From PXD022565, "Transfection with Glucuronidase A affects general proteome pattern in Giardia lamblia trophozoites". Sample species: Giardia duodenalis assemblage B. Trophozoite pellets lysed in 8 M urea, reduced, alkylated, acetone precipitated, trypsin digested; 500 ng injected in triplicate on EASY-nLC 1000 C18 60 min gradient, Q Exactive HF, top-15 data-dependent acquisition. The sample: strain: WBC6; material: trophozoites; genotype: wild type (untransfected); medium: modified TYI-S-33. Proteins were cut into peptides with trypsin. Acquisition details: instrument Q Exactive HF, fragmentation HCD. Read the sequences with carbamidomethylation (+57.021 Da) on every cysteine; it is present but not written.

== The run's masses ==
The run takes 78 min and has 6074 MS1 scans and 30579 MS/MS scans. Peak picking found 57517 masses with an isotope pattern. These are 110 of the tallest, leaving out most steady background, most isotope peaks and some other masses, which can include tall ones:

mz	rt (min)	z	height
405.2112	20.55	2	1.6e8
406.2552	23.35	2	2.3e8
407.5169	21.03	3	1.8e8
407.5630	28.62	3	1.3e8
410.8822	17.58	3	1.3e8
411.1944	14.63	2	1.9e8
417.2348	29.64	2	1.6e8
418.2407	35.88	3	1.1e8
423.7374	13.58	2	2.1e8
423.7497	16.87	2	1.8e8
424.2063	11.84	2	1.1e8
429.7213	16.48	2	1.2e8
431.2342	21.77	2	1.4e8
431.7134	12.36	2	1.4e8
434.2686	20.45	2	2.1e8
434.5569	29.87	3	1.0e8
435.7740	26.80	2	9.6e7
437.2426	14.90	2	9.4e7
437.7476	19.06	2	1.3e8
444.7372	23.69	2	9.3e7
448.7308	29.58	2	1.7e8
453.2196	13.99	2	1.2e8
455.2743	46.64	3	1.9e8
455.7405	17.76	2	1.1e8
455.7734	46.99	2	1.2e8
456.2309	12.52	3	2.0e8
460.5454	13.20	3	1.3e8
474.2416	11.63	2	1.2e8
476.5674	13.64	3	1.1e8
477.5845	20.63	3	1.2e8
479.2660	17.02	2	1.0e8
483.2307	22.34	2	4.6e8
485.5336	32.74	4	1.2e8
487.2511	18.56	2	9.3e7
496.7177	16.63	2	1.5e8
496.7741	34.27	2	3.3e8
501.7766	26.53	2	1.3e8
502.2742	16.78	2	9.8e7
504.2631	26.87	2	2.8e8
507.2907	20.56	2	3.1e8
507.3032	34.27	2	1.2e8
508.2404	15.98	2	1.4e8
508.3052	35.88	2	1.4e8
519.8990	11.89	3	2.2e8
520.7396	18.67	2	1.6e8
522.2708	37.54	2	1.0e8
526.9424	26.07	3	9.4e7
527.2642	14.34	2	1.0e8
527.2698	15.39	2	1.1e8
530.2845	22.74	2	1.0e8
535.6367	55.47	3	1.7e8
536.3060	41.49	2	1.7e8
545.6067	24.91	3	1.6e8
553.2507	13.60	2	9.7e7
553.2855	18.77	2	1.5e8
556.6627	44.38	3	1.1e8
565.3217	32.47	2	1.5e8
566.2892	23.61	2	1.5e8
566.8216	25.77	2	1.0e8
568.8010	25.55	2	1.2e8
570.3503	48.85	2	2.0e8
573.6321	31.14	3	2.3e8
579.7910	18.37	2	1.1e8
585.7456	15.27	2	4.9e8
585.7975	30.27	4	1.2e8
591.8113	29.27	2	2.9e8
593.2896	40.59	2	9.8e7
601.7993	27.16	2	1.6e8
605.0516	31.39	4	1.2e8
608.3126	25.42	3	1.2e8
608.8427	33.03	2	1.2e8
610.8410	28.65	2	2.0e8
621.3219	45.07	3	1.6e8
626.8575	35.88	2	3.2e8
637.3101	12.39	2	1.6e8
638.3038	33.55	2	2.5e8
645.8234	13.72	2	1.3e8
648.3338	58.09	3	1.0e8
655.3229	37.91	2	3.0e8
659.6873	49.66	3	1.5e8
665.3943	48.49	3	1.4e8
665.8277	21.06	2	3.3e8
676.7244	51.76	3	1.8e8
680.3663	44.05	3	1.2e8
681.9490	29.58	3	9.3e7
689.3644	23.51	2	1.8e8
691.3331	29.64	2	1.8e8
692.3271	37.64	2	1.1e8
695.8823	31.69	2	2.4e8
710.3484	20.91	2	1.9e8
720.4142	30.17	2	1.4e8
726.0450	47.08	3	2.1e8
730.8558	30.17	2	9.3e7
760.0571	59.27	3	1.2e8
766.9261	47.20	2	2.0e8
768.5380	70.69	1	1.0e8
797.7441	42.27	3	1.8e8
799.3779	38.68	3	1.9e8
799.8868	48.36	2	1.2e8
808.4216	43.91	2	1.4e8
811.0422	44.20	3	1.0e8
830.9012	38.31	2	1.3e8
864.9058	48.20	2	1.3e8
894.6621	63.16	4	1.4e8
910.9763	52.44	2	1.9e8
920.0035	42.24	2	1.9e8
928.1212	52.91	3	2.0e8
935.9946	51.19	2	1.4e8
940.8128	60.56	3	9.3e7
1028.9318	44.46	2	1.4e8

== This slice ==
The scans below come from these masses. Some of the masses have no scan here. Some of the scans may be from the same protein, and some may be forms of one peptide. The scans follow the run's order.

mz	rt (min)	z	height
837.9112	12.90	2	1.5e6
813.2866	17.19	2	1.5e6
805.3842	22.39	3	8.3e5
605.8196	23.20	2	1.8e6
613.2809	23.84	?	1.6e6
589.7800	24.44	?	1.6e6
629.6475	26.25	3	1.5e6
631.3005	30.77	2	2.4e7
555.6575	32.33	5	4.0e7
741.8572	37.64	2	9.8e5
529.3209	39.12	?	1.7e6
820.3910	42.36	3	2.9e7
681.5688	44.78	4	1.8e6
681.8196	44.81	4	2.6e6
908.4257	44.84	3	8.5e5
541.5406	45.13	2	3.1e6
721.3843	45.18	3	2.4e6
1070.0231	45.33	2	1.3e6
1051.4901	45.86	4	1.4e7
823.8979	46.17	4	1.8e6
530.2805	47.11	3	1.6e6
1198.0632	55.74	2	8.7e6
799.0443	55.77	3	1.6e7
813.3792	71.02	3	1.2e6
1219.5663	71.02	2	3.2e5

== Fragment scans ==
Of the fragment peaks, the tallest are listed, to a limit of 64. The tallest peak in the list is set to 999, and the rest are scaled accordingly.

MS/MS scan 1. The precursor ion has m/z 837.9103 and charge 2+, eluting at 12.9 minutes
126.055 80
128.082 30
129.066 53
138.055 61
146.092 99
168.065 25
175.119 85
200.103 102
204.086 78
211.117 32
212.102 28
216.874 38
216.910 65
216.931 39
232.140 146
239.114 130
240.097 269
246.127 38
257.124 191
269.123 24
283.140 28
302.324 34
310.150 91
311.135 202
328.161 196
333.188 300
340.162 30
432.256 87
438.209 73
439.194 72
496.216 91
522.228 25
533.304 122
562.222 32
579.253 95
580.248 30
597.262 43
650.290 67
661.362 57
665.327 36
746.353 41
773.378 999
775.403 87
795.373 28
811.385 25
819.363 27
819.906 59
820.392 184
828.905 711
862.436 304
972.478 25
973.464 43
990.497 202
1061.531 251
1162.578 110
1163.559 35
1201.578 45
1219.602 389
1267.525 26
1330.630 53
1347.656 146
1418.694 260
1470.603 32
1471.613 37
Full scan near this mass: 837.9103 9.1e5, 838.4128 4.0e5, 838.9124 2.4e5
Ions assigned:
- y1, 175.119
- y2, 232.140
- y3, 333.188
- y4, 432.256
- y5, 533.304
- y6, 661.362
- y7, 775.403
- y8, 862.436
- y9, 990.497
- y10, 1061.531
- y11, 1162.578
- y12, 1219.602
- y13, 1347.656
- y14, 1418.694
- b2, 257.124
- b3, 328.161
- y9-H2O, 972.478
- y9-NH3, 973.464
- y13-NH3, 1330.630
- y13-H2O++, 665.327
- b2-H2O, 239.114
- b2-NH3, 240.097
- b3-H2O, 310.150
- b3-NH3, 311.135
- b4-H2O, 438.209
- b4-NH3, 439.194
- b5-NH3, 496.216
- b6-NH3, 597.262
- b8-H2O, 795.373
- precursor-H2O++, 828.905
- int QA, 200.103
Top candidate: QQAQGTAQSNQTVTGR (0.99)

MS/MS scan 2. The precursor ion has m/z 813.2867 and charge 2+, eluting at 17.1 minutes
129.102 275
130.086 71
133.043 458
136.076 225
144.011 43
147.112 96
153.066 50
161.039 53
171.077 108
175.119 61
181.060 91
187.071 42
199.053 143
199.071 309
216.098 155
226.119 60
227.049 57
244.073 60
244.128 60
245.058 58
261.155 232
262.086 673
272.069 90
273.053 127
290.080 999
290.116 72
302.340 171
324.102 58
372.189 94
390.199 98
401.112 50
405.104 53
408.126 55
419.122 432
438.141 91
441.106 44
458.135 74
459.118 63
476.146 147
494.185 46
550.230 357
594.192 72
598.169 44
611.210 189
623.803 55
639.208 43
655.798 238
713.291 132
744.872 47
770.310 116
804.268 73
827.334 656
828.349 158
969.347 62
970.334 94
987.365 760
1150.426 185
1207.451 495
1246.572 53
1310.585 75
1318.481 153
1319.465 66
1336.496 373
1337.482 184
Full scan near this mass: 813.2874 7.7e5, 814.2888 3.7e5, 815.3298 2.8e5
Ions assigned:
- y1, 147.112
- y2, 261.155
- y3, 390.199
- y4, 550.230
- y5, 713.291
- y6, 770.310
- y7, 827.334
- y8, 987.365
- y8++, 494.185
- y9, 1150.426
- y10, 1207.451
- y11, 1336.496
- b2, 290.080
- b3, 419.122
- b4, 476.146
- b5, 639.208
- y1-H2O, 129.102
- y1-NH3, 130.086
- y2-NH3, 244.128
- y3-H2O, 372.189
- y8-H2O, 969.347
- y8-NH3, 970.334
- y11-H2O, 1318.481
- y11-NH3, 1319.465
- b2-H2O, 272.069
- b3-H2O, 401.112
- b4-H2O, 458.135
- a1, 133.043
- a2, 262.086
- a5, 611.210
- int EG, 187.071
- int YC, 324.102
- int GYCG, 438.141
- immonium Y, 136.076
Top candidate: CEEGYCGGYCENK (0.99)

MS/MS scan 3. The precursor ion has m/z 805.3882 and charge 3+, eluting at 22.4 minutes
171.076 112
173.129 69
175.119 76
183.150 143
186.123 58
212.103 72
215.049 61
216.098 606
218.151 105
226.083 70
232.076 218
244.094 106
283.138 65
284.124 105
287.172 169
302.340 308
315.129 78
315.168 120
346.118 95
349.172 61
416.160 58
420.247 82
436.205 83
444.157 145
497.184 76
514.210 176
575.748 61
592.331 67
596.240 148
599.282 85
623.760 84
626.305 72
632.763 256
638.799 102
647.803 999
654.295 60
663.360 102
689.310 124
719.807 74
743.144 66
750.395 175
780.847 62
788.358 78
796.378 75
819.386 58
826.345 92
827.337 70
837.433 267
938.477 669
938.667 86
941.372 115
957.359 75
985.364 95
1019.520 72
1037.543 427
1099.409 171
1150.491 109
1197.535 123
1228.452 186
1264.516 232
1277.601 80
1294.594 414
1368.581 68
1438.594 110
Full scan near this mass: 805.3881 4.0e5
Ions assigned:
- y4, 420.247
- y6, 592.331
- y7, 663.360
- y8, 750.395
- y9, 837.433
- y10, 938.477
- y11, 1037.543
- y16++, 819.386
- b11, 1150.491
- b11++, 575.748
- b12, 1264.516
- b12++, 632.763
- b13++, 689.310
- y11-H2O, 1019.520
- b3-H2O, 244.094
- b4-H2O, 315.129
- b12-H2O++, 623.760
- b15-NH3++, 780.847
Top candidate: SSSATTNKEDENIVTSSAATTATK (0.90)

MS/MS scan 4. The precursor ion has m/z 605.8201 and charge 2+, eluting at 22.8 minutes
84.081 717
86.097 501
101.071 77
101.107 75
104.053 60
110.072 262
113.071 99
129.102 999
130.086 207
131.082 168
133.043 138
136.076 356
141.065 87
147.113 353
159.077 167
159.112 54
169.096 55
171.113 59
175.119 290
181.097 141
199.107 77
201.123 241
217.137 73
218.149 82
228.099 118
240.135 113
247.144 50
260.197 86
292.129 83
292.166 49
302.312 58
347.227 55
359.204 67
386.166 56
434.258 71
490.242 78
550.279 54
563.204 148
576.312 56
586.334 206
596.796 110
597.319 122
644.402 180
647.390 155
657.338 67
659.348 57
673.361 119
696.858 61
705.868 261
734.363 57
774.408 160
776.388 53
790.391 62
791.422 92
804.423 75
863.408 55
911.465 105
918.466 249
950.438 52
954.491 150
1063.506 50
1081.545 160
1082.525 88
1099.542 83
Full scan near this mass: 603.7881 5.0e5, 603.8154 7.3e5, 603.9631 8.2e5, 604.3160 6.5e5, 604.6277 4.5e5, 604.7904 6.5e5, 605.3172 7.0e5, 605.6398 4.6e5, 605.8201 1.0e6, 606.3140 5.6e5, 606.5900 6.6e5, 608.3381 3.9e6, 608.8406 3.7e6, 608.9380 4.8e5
Ions assigned: none
Top candidate: unidentified

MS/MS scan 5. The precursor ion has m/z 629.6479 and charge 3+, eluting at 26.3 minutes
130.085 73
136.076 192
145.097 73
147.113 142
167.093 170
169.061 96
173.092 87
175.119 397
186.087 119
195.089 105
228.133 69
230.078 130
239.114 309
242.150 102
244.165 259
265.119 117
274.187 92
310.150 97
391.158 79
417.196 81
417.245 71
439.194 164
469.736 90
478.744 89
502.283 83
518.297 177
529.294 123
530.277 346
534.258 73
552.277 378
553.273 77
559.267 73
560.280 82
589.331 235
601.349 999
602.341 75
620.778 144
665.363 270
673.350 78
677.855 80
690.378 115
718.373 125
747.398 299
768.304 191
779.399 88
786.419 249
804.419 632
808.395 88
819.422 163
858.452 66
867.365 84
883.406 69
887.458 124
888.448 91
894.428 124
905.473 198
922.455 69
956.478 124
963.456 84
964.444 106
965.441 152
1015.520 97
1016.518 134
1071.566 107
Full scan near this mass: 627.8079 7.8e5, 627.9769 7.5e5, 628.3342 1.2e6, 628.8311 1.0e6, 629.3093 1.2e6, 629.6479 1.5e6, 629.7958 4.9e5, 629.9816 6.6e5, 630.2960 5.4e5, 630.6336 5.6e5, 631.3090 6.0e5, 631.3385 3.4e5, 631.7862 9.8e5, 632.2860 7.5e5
Ions assigned:
- y1, 175.119
- y3, 417.245
- y4, 518.297
- y5, 589.331
- y6, 690.378
- y7, 747.398
- y8, 804.419
- y9, 905.473
- b2, 239.114
- b3, 310.150
- b4, 439.194
- b5, 552.277
- b6, 665.363
- b7, 779.399
- b8, 894.428
- y6-NH3, 673.350
- y8-H2O, 786.419
- y9-H2O, 887.458
- y9-NH3, 888.448
- b9-H2O, 963.456
- b9-NH3, 964.444
- int TA-CO, 145.097
- int TA, 173.092
- int LN, 228.133
- int ND, 230.078
- b9-NH3 M+1, 965.441
Top candidate: THAELLNDSTGGTATIER isolated at M+1 (0.99)

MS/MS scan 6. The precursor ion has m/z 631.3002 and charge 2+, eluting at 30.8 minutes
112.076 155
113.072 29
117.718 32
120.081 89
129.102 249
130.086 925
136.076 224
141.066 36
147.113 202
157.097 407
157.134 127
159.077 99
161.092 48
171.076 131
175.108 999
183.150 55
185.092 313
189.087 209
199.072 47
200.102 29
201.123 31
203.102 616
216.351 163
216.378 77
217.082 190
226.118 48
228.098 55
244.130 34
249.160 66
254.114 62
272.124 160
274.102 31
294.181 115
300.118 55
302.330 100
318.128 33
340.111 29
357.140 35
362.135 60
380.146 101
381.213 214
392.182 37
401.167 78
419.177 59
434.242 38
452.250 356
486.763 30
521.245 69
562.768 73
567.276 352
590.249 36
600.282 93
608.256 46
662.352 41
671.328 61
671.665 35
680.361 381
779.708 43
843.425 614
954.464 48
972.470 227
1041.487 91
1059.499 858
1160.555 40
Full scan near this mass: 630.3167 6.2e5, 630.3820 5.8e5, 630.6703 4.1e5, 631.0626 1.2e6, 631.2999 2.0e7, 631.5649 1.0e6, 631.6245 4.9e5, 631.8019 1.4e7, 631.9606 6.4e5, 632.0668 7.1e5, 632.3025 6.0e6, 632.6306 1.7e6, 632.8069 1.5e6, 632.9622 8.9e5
Ions assigned:
- y1, 147.113
- y2, 294.181
- y3, 381.213
- y4, 452.250
- y5, 567.276
- y6, 680.361
- y7, 843.425
- y8, 972.470
- y9, 1059.499
- y10, 1160.555
- b2, 203.102
- b4, 419.177
- y1-H2O, 129.102
- y1-NH3, 130.086
- y4-H2O, 434.242
- y6-H2O, 662.352
- y8-H2O, 954.464
- y9-H2O, 1041.487
- y9-H2O++, 521.245
- b2-H2O, 185.092
- b3-H2O, 272.124
- b4-H2O, 401.167
- a2, 175.108
- int AS-H2O, 141.066
- int AS, 159.077
- int TS-CO, 161.092
- int TS-H2O, 171.076
- int TS, 189.087
- int SE-H2O, 199.072
- int SE, 217.082
- int DAS, 274.102
- int TSE-H2O, 300.118
- int TSE, 318.128
- int SEY-H2O, 362.135
- int SEY, 380.146
- int YLD, 392.182
- immonium F, 120.081
- immonium Y, 136.076
Top candidate: TTSEYLDASFK (0.99)

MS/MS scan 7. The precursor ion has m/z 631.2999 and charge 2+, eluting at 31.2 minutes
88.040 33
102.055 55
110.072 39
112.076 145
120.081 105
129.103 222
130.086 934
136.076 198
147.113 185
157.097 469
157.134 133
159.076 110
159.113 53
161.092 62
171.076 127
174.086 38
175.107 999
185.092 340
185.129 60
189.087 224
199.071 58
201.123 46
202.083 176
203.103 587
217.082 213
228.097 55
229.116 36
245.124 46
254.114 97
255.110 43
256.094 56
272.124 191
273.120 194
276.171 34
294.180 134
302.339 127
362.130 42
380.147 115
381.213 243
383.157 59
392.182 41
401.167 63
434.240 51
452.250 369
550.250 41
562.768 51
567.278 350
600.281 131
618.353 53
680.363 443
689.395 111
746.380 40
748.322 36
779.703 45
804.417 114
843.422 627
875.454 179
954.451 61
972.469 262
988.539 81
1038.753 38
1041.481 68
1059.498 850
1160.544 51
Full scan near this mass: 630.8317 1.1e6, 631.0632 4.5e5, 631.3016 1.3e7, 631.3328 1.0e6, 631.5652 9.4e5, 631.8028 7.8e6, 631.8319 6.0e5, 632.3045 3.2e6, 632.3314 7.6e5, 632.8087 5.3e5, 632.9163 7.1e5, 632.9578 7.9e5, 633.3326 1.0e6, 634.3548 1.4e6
The same precursor as scan 6 and at about the same time. Recurring here: that scan's y3, y4, y5, y6, y7, y8, y9 and y10.
Ions assigned:
- y1, 147.113
- y2, 294.180
- y3, 381.213
- y4, 452.250
- y5, 567.278
- y6, 680.363
- y7, 843.422
- y8, 972.469
- y9, 1059.498
- y10, 1160.544
- b2, 203.103
- y1-H2O, 129.103
- y1-NH3, 130.086
- y2-H2O, 276.171
- y4-H2O, 434.240
- y5-NH3, 550.250
- y8-H2O, 954.451
- y9-H2O, 1041.481
- b2-H2O, 185.092
- b3-H2O, 272.124
- b4-H2O, 401.167
- a2, 175.107
- int AS, 159.076
- int TS-CO, 161.092
- int TS-H2O, 171.076
- int TS, 189.087
- int SE-H2O, 199.071
- int LD-CO, 201.123
- int SE, 217.082
- int LD, 229.116
- int SEY, 380.147
- int YLD, 392.182
- immonium D, 88.040
- immonium E, 102.055
- immonium F, 120.081
- immonium Y, 136.076
Top candidate: TTSEYLDASFK (0.99)

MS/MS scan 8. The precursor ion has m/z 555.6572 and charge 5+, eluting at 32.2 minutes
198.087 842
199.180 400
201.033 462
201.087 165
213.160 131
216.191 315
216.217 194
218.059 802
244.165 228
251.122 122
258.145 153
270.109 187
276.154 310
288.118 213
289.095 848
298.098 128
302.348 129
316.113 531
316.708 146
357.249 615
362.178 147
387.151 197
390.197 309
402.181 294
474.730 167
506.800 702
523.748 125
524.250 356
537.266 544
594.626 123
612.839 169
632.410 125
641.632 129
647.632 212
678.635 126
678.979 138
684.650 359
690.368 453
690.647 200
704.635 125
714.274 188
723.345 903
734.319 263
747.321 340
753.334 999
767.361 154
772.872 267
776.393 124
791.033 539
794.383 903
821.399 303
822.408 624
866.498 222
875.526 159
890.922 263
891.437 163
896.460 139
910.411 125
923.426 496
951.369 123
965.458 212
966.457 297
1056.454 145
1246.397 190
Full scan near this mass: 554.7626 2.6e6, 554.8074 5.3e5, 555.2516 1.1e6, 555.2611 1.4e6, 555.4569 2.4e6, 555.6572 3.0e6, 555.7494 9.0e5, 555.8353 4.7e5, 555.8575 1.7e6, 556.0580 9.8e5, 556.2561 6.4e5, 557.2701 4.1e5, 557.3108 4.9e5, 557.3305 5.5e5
Ions assigned: none
Top candidate: no reliable match

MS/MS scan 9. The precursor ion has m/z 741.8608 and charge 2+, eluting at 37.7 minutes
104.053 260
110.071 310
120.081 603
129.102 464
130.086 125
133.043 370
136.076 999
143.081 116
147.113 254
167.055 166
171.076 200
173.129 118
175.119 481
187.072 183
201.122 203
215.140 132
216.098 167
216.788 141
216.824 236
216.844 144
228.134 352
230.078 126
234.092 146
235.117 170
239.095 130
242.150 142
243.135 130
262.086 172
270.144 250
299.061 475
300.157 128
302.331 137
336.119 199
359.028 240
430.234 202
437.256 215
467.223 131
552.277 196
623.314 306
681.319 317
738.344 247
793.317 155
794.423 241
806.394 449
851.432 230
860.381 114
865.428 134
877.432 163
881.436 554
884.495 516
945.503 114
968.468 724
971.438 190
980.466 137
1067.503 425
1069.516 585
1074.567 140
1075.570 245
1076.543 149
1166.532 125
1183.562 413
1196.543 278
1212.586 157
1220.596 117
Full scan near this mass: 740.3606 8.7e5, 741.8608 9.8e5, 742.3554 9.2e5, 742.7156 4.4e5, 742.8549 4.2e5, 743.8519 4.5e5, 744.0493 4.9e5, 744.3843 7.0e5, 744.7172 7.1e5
Ions assigned:
- y1, 175.119
- y3, 437.256
- y4, 552.277
- y5, 681.319
- y7, 881.436
- y8, 968.468
- y9, 1069.516
- y10, 1183.562
- b2, 187.072
- b3, 300.157
- y10-NH3, 1166.532
- immonium Y, 136.076
Top candidate: ADLNTSSIEDYVR (0.99)

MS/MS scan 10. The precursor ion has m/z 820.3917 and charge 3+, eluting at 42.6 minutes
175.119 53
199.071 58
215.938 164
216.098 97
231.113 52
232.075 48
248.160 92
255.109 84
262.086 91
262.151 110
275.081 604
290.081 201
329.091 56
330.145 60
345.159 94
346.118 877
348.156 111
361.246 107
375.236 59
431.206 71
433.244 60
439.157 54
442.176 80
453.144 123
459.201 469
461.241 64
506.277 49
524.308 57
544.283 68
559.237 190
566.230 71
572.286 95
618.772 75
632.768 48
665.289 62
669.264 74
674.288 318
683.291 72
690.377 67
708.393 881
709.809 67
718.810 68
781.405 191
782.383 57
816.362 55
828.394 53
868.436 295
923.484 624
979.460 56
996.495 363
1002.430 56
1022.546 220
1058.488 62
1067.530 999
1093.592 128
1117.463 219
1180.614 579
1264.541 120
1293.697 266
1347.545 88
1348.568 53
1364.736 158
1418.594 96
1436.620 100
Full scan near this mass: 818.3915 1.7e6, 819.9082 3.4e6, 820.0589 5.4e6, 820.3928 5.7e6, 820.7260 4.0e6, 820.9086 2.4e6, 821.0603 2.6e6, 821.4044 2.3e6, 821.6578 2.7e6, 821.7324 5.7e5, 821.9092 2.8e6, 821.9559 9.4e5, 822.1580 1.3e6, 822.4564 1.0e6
Ions assigned: none
Top candidate: unidentified
Several fragments fit a peptide of similar m/z: CEYLIHDADFTAVSQPSYLTK, charge 3, m/z 820.06; its peaks: y2 248.160, b2 290.081, y3 361.246, b3 453.144, y4 524.308, b4 566.230, y6 708.393, y8 923.484, b8 1002.430, y9 1022.546, y10 1093.592, b9 1117.463, b12 1436.620

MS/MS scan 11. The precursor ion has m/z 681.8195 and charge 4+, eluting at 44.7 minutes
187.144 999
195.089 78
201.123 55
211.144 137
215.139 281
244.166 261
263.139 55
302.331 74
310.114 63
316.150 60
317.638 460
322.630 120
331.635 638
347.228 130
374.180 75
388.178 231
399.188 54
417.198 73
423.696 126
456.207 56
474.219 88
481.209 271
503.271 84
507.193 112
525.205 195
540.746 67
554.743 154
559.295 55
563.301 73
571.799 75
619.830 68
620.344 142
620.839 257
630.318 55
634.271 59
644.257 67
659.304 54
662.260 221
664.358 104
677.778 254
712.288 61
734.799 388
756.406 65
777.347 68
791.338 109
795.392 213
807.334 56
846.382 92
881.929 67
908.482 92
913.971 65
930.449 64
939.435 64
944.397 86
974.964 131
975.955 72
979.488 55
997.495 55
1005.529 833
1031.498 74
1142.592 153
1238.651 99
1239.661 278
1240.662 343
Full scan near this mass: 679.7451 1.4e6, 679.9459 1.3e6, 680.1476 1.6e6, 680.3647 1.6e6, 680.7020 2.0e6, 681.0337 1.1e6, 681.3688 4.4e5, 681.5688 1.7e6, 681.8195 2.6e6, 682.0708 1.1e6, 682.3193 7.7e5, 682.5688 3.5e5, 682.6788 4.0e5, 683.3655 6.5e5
Ions assigned:
- y3, 347.228
- y5, 563.301
- y6, 664.358
- y7, 795.392
- y8, 908.482
- y9, 1005.529
- y9++, 503.271
- y10, 1142.592
- y10++, 571.799
- y15++, 881.929
- y16++, 939.435
- y17++, 974.964
- y18++, 1031.498
- b2, 195.089
- b3, 310.114
- b5, 525.205
- b6, 662.260
- b6++, 331.635
- b7++, 388.178
- b8, 846.382
- b8++, 423.696
- b9++, 481.209
- b10++, 554.743
- b12++, 677.778
- b13++, 734.799
- b14++, 791.338
- y11-NH3, 1238.651
- y11-NH3++, 619.830
- y16-H2O++, 930.449
- b5-H2O, 507.193
- b6-H2O, 644.257
- b6-H2O++, 322.630
- b9-NH3, 944.397
- a6, 634.271
- int SL, 201.123
- int PI, 211.144
- int DSL, 316.150
- int TDSL, 417.198
- int PIMTTD, 659.304
- y11-NH3 M+1, 1239.661
- y11-NH3 M+2, 1240.662
Top candidate: HGDQSHLADFMDNIHPIMTTDSLK isolated at M+1 (0.99)

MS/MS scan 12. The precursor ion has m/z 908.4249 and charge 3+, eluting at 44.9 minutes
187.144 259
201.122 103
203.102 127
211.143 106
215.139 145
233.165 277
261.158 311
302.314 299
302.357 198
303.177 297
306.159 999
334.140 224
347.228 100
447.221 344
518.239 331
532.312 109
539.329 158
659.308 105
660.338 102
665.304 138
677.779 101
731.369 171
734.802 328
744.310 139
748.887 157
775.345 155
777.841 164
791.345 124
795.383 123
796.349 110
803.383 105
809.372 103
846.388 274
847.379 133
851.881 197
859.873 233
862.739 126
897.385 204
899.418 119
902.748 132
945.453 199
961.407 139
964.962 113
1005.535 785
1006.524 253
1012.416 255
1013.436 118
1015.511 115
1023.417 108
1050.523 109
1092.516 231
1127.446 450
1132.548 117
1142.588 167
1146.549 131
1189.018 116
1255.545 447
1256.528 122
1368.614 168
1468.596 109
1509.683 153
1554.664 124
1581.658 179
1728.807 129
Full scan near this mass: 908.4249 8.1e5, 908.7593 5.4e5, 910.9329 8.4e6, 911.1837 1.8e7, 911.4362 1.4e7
Ions assigned:
- y3, 347.228
- y7, 795.383
- y9, 1005.535
- y10, 1142.588
- y23+++, 862.739
- b7, 775.345
- b8, 846.388
- b9, 961.407
- b12++, 677.779
- b13, 1468.596
- b13++, 734.802
- b14, 1581.658
- b14++, 791.345
- b15++, 859.873
- b21++, 1189.018
- precursor-NH3+++, 902.748
- int ADF, 334.140
- int LADF, 447.221
- int PIMTTD, 659.308
Top candidate: HGDQSHLADFMDNIHPIMTTDSLK (0.90)

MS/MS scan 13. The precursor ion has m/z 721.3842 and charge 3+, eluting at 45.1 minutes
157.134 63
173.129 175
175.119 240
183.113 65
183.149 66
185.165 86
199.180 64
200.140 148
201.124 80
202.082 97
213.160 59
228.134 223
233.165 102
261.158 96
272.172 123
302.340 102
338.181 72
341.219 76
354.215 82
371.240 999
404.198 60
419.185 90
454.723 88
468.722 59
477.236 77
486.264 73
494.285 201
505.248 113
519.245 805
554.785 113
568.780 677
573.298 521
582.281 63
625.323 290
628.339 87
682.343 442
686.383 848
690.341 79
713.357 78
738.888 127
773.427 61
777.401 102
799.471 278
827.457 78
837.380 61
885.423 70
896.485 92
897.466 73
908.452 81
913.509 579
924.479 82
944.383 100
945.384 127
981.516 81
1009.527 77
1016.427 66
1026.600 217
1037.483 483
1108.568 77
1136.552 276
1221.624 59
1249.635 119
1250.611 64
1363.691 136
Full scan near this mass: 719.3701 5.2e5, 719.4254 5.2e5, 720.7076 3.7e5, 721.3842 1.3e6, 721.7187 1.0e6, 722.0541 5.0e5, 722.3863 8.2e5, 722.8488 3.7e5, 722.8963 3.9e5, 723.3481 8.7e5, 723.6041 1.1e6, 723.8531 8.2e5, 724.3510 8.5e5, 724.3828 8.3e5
Ions assigned:
- y1, 175.119
- y3, 371.240
- y4, 486.264
- y5, 573.298
- y6, 686.383
- y7, 799.471
- y8, 913.509
- y9, 1026.600
- y17++, 981.516
- b2, 201.124
- b3, 338.181
- b4, 494.285
- b7, 777.401
- b8++, 454.723
- b9, 1037.483
- b9++, 519.245
- b10, 1136.552
- b10++, 568.780
- b11, 1249.635
- b11++, 625.323
- b12, 1363.691
- b12++, 682.343
- b13++, 738.888
- y3-NH3, 354.215
- y8-NH3, 896.485
- b2-H2O, 183.113
- a2, 173.129
- int VL-CO, 185.165
- int LN-CO, 200.140
- int VL, 213.160
- int LN, 228.134
- int LNI, 341.219
Top candidate: SLHRPGEMEVLNILSDPVR (0.99)

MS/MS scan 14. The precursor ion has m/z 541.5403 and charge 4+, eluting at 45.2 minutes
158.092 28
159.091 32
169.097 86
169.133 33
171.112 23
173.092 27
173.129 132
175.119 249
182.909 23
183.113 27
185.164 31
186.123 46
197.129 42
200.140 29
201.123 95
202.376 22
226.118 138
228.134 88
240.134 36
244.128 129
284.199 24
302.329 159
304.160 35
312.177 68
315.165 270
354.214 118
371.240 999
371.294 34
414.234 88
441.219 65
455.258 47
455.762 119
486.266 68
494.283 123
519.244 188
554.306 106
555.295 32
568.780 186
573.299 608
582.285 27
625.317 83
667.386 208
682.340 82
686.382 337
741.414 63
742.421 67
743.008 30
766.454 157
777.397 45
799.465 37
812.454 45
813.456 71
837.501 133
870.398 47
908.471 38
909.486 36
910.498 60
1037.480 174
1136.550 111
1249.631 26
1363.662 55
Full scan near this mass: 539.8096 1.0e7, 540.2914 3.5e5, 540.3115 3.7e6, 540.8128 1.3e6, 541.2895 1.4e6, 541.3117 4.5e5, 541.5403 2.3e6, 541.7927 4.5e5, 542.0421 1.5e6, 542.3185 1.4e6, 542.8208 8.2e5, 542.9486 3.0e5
Ions assigned:
- y1, 175.119
- y3, 371.240
- y3++, 186.123
- y4, 486.266
- y5, 573.299
- y6, 686.382
- y7, 799.465
- b2, 201.123
- b4, 494.283
- b7, 777.397
- b9, 1037.480
- b9++, 519.244
- b10, 1136.550
- b10++, 568.780
- b11, 1249.631
- b11++, 625.317
- b12, 1363.662
- b12++, 682.340
- y1-NH3, 158.092
- y3-NH3, 354.214
- b2-H2O, 183.113
- a2, 173.129
- int PV-CO, 169.133
- int PV, 197.129
- int LN-CO, 200.140
- int LN, 228.134
Top candidate: SLHRPGEMEVLNILSDPVR isolated at M+1 (0.99)

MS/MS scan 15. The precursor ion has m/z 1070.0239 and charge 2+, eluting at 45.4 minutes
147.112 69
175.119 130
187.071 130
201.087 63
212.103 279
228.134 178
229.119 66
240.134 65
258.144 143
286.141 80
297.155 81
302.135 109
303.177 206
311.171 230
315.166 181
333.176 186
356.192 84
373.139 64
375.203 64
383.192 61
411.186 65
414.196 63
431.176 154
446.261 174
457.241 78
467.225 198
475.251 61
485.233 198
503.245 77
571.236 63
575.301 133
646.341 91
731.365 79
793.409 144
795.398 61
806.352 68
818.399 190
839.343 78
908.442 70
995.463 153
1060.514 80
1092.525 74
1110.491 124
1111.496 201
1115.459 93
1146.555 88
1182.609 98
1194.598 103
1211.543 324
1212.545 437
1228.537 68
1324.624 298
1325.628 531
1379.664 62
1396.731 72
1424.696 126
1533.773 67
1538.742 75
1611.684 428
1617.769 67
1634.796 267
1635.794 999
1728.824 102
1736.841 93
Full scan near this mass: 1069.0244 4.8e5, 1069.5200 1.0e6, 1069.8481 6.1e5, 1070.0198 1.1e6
Ions assigned:
- y1, 147.112
- y3, 333.176
- y4, 446.261
- y5, 575.301
- y6, 646.341
- y7, 793.409
- y8, 908.442
- y9, 995.463
- y10, 1110.491
- y11, 1211.543
- y12, 1324.624
- y15, 1634.796
- b3, 258.144
- b4, 315.166
- b6, 503.245
- y15-NH3, 1617.769
- b3-H2O, 240.134
- b4-H2O, 297.155
- b6-H2O, 485.233
- b9-H2O, 795.398
- a6, 475.251
- precursor-NH3++, 1060.514
- int GIG, 228.134
- int STP, 286.141
- int PNV, 311.171
- y10 M+1, 1111.496
- y11 M+1, 1212.545
- y12 M+1, 1325.628
- y15 M+1, 1635.794
Top candidate: SGIGSTPNVLTDSDFAELGEK isolated at M+2 (0.95) or SGIGSTPN[Deamidated]VLTDSDFAELGEK isolated at M+1 (0.05)
Deamidation and a 13C precursor both add about 1 Da.

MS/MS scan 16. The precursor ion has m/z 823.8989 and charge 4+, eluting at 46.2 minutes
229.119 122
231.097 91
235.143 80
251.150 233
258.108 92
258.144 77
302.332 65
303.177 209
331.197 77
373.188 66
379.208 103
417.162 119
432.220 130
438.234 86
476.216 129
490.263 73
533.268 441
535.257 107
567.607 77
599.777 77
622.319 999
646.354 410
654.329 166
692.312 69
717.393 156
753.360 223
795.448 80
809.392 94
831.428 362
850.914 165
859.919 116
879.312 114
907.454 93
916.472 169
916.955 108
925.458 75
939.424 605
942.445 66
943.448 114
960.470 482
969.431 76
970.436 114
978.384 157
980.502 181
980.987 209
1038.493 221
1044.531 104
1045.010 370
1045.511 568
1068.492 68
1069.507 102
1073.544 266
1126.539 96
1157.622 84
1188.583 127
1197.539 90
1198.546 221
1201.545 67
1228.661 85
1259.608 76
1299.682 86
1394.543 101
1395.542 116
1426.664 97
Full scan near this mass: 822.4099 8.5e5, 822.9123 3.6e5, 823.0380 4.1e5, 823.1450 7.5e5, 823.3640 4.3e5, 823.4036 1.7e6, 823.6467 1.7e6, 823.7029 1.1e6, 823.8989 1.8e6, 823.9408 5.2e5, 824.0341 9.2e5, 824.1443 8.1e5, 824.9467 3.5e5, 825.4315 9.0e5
Ions assigned:
- y3, 438.234
- y5, 622.319
- y6, 753.360
- y8, 939.424
- y9, 1038.493
- y10, 1201.545
- b2, 251.150
- b3, 379.208
- b9, 1073.544
- b11++, 654.329
- b13++, 809.392
- b14++, 859.919
- b15++, 916.472
- b16++, 980.502
- b17++, 1045.010
- b18++, 1126.539
- b24++, 1426.664
- y2-NH3, 258.144
- b8-H2O, 942.445
- b14-H2O++, 850.914
- b15-H2O++, 907.454
- int QE, 258.108
- int PSYQ, 476.216
- b8-H2O M+1, 943.448
- b17++ M+1, 1045.511
Top candidate: LHQVSHEELPHFYTLQEYVDAMPSYQK isolated at M+3 (0.99)

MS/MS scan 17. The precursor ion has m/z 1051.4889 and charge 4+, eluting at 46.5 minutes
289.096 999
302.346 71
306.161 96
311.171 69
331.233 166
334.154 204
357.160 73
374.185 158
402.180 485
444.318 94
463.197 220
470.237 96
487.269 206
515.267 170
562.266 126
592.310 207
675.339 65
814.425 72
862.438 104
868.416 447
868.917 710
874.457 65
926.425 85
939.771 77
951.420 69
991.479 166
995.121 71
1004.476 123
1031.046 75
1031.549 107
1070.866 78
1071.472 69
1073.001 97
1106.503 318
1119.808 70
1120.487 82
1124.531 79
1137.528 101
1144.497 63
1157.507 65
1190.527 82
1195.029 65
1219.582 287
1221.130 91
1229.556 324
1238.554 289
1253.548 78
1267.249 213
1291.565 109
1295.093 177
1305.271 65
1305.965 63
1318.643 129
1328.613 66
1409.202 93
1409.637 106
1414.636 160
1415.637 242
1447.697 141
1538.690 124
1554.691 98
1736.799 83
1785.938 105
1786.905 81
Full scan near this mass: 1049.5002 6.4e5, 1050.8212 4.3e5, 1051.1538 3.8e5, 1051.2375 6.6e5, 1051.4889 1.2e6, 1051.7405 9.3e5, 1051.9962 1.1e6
Ions assigned: none
Top candidate: none found

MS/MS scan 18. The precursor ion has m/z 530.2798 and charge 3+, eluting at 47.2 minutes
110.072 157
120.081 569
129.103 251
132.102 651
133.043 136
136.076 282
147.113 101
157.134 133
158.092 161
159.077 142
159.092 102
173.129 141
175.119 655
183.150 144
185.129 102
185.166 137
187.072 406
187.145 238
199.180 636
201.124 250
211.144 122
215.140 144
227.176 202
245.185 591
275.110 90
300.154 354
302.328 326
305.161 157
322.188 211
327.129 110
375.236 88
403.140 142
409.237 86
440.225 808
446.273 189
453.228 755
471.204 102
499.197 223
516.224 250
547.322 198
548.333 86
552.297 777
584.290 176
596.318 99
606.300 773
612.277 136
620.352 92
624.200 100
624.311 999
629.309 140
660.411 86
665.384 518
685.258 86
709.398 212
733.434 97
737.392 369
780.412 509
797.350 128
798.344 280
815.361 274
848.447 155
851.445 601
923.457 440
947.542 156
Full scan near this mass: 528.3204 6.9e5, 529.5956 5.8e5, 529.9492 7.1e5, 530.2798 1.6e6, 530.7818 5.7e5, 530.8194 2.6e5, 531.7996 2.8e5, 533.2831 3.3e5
Ions assigned:
- y1, 175.119
- y2, 322.188
- y3, 453.228
- y4, 552.297
- y5, 665.384
- y6, 780.412
- y7, 851.445
- b4, 440.225
- b6, 624.311
- b7, 737.392
- b9, 923.457
- y1-NH3, 158.092
- y2-NH3, 305.161
- b6-H2O, 606.300
- a6, 596.318
- a7, 709.398
- int IA-CO, 157.134
- int AD-CO, 159.077
- int SI-CO, 173.129
- int IA, 185.129
- int AD, 187.072
- int SI, 201.124
- int IAD, 300.154
- immonium F, 120.081
Top candidate: RPADPSIADLVMFR isolated at M+1 (0.99)

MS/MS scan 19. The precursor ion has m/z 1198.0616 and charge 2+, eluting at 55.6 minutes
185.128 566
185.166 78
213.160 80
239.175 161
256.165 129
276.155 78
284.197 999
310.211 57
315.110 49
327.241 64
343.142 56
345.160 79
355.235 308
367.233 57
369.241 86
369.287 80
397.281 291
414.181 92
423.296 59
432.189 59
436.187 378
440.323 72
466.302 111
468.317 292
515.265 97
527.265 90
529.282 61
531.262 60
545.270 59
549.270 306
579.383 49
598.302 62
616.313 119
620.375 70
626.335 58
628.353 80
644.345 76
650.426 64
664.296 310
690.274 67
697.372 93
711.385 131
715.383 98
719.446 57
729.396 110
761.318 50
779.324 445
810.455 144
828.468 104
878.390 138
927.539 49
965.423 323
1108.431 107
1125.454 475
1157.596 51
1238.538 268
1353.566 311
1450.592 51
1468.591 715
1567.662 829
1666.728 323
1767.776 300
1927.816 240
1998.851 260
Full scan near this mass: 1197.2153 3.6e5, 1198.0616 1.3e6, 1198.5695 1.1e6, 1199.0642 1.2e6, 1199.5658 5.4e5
Ions assigned:
- y2, 276.155
- y3, 436.187
- y4, 549.270
- y5, 664.296
- y6, 779.324
- y7, 878.390
- y8, 965.423
- y9, 1125.454
- y10, 1238.538
- y11, 1353.566
- y12, 1468.591
- y13, 1567.662
- y14, 1666.728
- y15, 1767.776
- y16, 1927.816
- y17, 1998.851
- b2, 185.128
- b3, 284.197
- b4, 397.281
- b5, 468.317
- b6, 628.353
- b7, 729.396
- b8, 828.468
- b9, 927.539
- b11, 1157.596
- y4-H2O, 531.262
- y6-H2O, 761.318
- y9-NH3, 1108.431
- y12-H2O, 1450.592
- b7-H2O, 711.385
- b8-H2O, 810.455
- a4, 369.287
- a5, 440.323
- int LV-CO, 185.166
- int LV, 213.160
- int IAC, 345.160
- int ACTV, 432.189
Top candidate: ALVIACTVVDDICSVDDLCEK (0.99)

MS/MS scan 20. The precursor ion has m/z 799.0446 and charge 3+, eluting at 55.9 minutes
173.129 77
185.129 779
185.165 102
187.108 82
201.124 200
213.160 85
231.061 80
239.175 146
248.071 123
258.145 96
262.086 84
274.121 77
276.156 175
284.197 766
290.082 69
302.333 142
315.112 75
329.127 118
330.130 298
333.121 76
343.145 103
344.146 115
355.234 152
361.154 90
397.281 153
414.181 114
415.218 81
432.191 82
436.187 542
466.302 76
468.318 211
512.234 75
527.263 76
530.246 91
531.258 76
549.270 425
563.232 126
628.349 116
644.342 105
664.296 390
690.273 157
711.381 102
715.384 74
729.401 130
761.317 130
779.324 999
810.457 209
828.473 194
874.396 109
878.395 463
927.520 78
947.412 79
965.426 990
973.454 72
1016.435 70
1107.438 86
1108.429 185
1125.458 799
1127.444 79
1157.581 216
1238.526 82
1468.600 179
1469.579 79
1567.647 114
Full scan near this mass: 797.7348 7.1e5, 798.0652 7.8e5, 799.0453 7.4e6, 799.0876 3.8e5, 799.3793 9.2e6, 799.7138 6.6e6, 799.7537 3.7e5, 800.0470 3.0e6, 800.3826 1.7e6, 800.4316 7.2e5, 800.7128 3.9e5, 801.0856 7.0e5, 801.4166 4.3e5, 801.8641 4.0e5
Same neutral mass as scan 19, at another charge and at about the same time. Shared peaks include scan 19's y4, y5, y6, y7, y8, y9, y12 and y13.
Ions assigned:
- y2, 276.156
- y3, 436.187
- y4, 549.270
- y5, 664.296
- y6, 779.324
- y7, 878.395
- y8, 965.426
- y9, 1125.458
- y9++, 563.232
- y12, 1468.600
- y13, 1567.647
- b2, 185.129
- b3, 284.197
- b4, 397.281
- b5, 468.318
- b6, 628.349
- b7, 729.401
- b8, 828.473
- b11, 1157.581
- y2-H2O, 258.145
- y4-H2O, 531.258
- y6-H2O, 761.317
- y8-H2O, 947.412
- y9-H2O, 1107.438
- y9-NH3, 1108.429
- b7-H2O, 711.381
- b8-H2O, 810.457
- int TV-CO, 173.129
- int LV-CO, 185.165
- int SV, 187.108
- int TV, 201.124
- int LV, 213.160
- int DD, 231.061
- int CS, 248.071
- int CT, 262.086
- int IC, 274.121
- int CE, 290.082
- int ACT-H2O, 315.112
- int VDD, 330.130
- int ACT, 333.121
- int CTV-H2O, 343.145
- int DDI, 344.146
- int CTV, 361.154
- int TVVD, 415.218
- int ACTV, 432.191
Top candidate: ALVIACTVVDDICSVDDLCEK (0.99)

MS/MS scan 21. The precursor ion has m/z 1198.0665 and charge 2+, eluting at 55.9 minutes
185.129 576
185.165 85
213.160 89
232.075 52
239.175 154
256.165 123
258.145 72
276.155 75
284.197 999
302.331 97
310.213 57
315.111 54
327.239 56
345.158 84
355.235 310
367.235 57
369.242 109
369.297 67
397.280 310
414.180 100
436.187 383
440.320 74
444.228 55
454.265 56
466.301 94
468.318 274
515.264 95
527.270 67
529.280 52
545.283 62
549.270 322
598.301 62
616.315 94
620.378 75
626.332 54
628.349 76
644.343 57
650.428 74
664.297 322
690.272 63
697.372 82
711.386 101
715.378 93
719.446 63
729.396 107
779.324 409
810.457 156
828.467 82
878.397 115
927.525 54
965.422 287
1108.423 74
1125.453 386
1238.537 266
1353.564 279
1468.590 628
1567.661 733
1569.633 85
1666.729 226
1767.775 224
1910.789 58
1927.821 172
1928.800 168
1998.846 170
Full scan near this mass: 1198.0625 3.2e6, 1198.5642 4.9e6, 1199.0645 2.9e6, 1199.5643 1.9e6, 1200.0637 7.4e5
Same neutral mass as scan 20, in a different charge state and at about the same time. Shared peaks include scan 20's y4, y5, y6, y7, y8, y9, y12 and y13.
Ions assigned:
- y2, 276.155
- y3, 436.187
- y4, 549.270
- y5, 664.297
- y6, 779.324
- y7, 878.397
- y8, 965.422
- y9, 1125.453
- y10, 1238.537
- y11, 1353.564
- y12, 1468.590
- y13, 1567.661
- y14, 1666.729
- y15, 1767.775
- y16, 1927.821
- y17, 1998.846
- b2, 185.129
- b3, 284.197
- b4, 397.280
- b5, 468.318
- b6, 628.349
- b7, 729.396
- b8, 828.467
- b9, 927.525
- y2-H2O, 258.145
- y9-NH3, 1108.423
- y16-NH3, 1910.789
- b7-H2O, 711.386
- b8-H2O, 810.457
- a5, 440.320
- int LV-CO, 185.165
- int LV, 213.160
- int AC, 232.075
- int IAC, 345.158
- int VIAC, 444.228
Top candidate: ALVIACTVVDDICSVDDLCEK (0.99)

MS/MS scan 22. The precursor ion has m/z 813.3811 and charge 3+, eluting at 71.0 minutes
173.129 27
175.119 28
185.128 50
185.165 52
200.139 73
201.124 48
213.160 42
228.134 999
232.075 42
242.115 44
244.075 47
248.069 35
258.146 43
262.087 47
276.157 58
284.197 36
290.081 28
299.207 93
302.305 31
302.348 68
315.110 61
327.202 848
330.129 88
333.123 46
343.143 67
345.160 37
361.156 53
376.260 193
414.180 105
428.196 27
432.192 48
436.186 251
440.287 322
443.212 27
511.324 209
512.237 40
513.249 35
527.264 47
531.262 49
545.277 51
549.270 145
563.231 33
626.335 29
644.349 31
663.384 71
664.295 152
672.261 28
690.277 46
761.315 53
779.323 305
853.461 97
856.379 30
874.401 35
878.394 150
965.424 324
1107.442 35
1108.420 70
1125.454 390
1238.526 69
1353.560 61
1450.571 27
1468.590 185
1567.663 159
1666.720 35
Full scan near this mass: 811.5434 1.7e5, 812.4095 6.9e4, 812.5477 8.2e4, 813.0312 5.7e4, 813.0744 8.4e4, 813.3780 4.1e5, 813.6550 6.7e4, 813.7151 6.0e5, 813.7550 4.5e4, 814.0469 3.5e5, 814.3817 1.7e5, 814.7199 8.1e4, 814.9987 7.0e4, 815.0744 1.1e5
Relative to scan 21, this peptide measures about 43.00 Da heavier. Shared peaks include that scan's y6, y7, y8, y9, y11, y12, y13 and y14. Shifted by that mass: that scan's b2 to 228.134, b3 to 327.202, b4 to 440.287, b5 to 511.324.
Ions assigned:
- y2, 276.157
- y3, 436.186
- y4, 549.270
- y5, 664.295
- y6, 779.323
- y7, 878.394
- y8, 965.424
- y9, 1125.454
- y9++, 563.231
- y11, 1353.560
- y12, 1468.590
- y13, 1567.663
- y14, 1666.720
- b2, 228.134
- b3, 327.202
- b4, 440.287
- b5, 511.324
- y2-H2O, 258.146
- y4-H2O, 531.262
- y6-H2O, 761.315
- y9-H2O, 1107.442
- y9-NH3, 1108.420
- y12-H2O, 1450.571
- b8-H2O, 853.461
- a2, 200.139
- a3, 299.207
- int TV-CO, 173.129
- int IA, 185.128
- int LV-CO, 185.165
- int TV, 201.124
- int LV, 213.160
- int AC, 232.075
- int CT-H2O, 244.075
- int CS, 248.069
- int CT, 262.087
- int VIA, 284.197
- int CE, 290.081
- int ACT-H2O, 315.110
- int VDD, 330.129
- int ACT, 333.123
- int CTV-H2O, 343.143
- int IAC, 345.160
- int CTV, 361.156
- int ACTV, 432.192
- int VDDI, 443.212
Top candidate: [Carbamyl]-ALVIACTVVDDICSVDDLCEK (0.90)

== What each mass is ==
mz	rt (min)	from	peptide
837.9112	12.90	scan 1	QQAQGTAQSNQTVTGR
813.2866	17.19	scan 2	CEEGYCGGYCENK
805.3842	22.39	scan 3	SSSATTNKEDENIVTSSAATTATK
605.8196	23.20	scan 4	unlabelled
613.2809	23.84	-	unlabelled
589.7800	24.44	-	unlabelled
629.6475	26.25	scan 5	THAELLNDSTGGTATIER isolated at M+1
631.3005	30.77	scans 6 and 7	TTSEYLDASFK
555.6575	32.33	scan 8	unlabelled
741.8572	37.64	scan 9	ADLNTSSIEDYVR
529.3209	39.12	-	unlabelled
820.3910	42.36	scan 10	unlabelled
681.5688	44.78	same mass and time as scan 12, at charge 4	HGDQSHLADFMDNIHPIMTTDSLK
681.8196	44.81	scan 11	HGDQSHLADFMDNIHPIMTTDSLK isolated at M+1
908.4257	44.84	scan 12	HGDQSHLADFMDNIHPIMTTDSLK
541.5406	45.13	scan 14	SLHRPGEMEVLNILSDPVR isolated at M+1
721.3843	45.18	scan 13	SLHRPGEMEVLNILSDPVR
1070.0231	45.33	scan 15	SGIGSTPNVLTDSDFAELGEK isolated at M+2
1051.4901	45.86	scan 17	unlabelled
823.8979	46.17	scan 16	LHQVSHEELPHFYTLQEYVDAMPSYQK isolated at M+3
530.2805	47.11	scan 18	RPADPSIADLVMFR isolated at M+1
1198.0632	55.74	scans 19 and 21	ALVIACTVVDDICSVDDLCEK
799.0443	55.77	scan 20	ALVIACTVVDDICSVDDLCEK
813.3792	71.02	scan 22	[Carbamyl]-ALVIACTVVDDICSVDDLCEK
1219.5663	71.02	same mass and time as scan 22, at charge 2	[Carbamyl]-ALVIACTVVDDICSVDDLCEK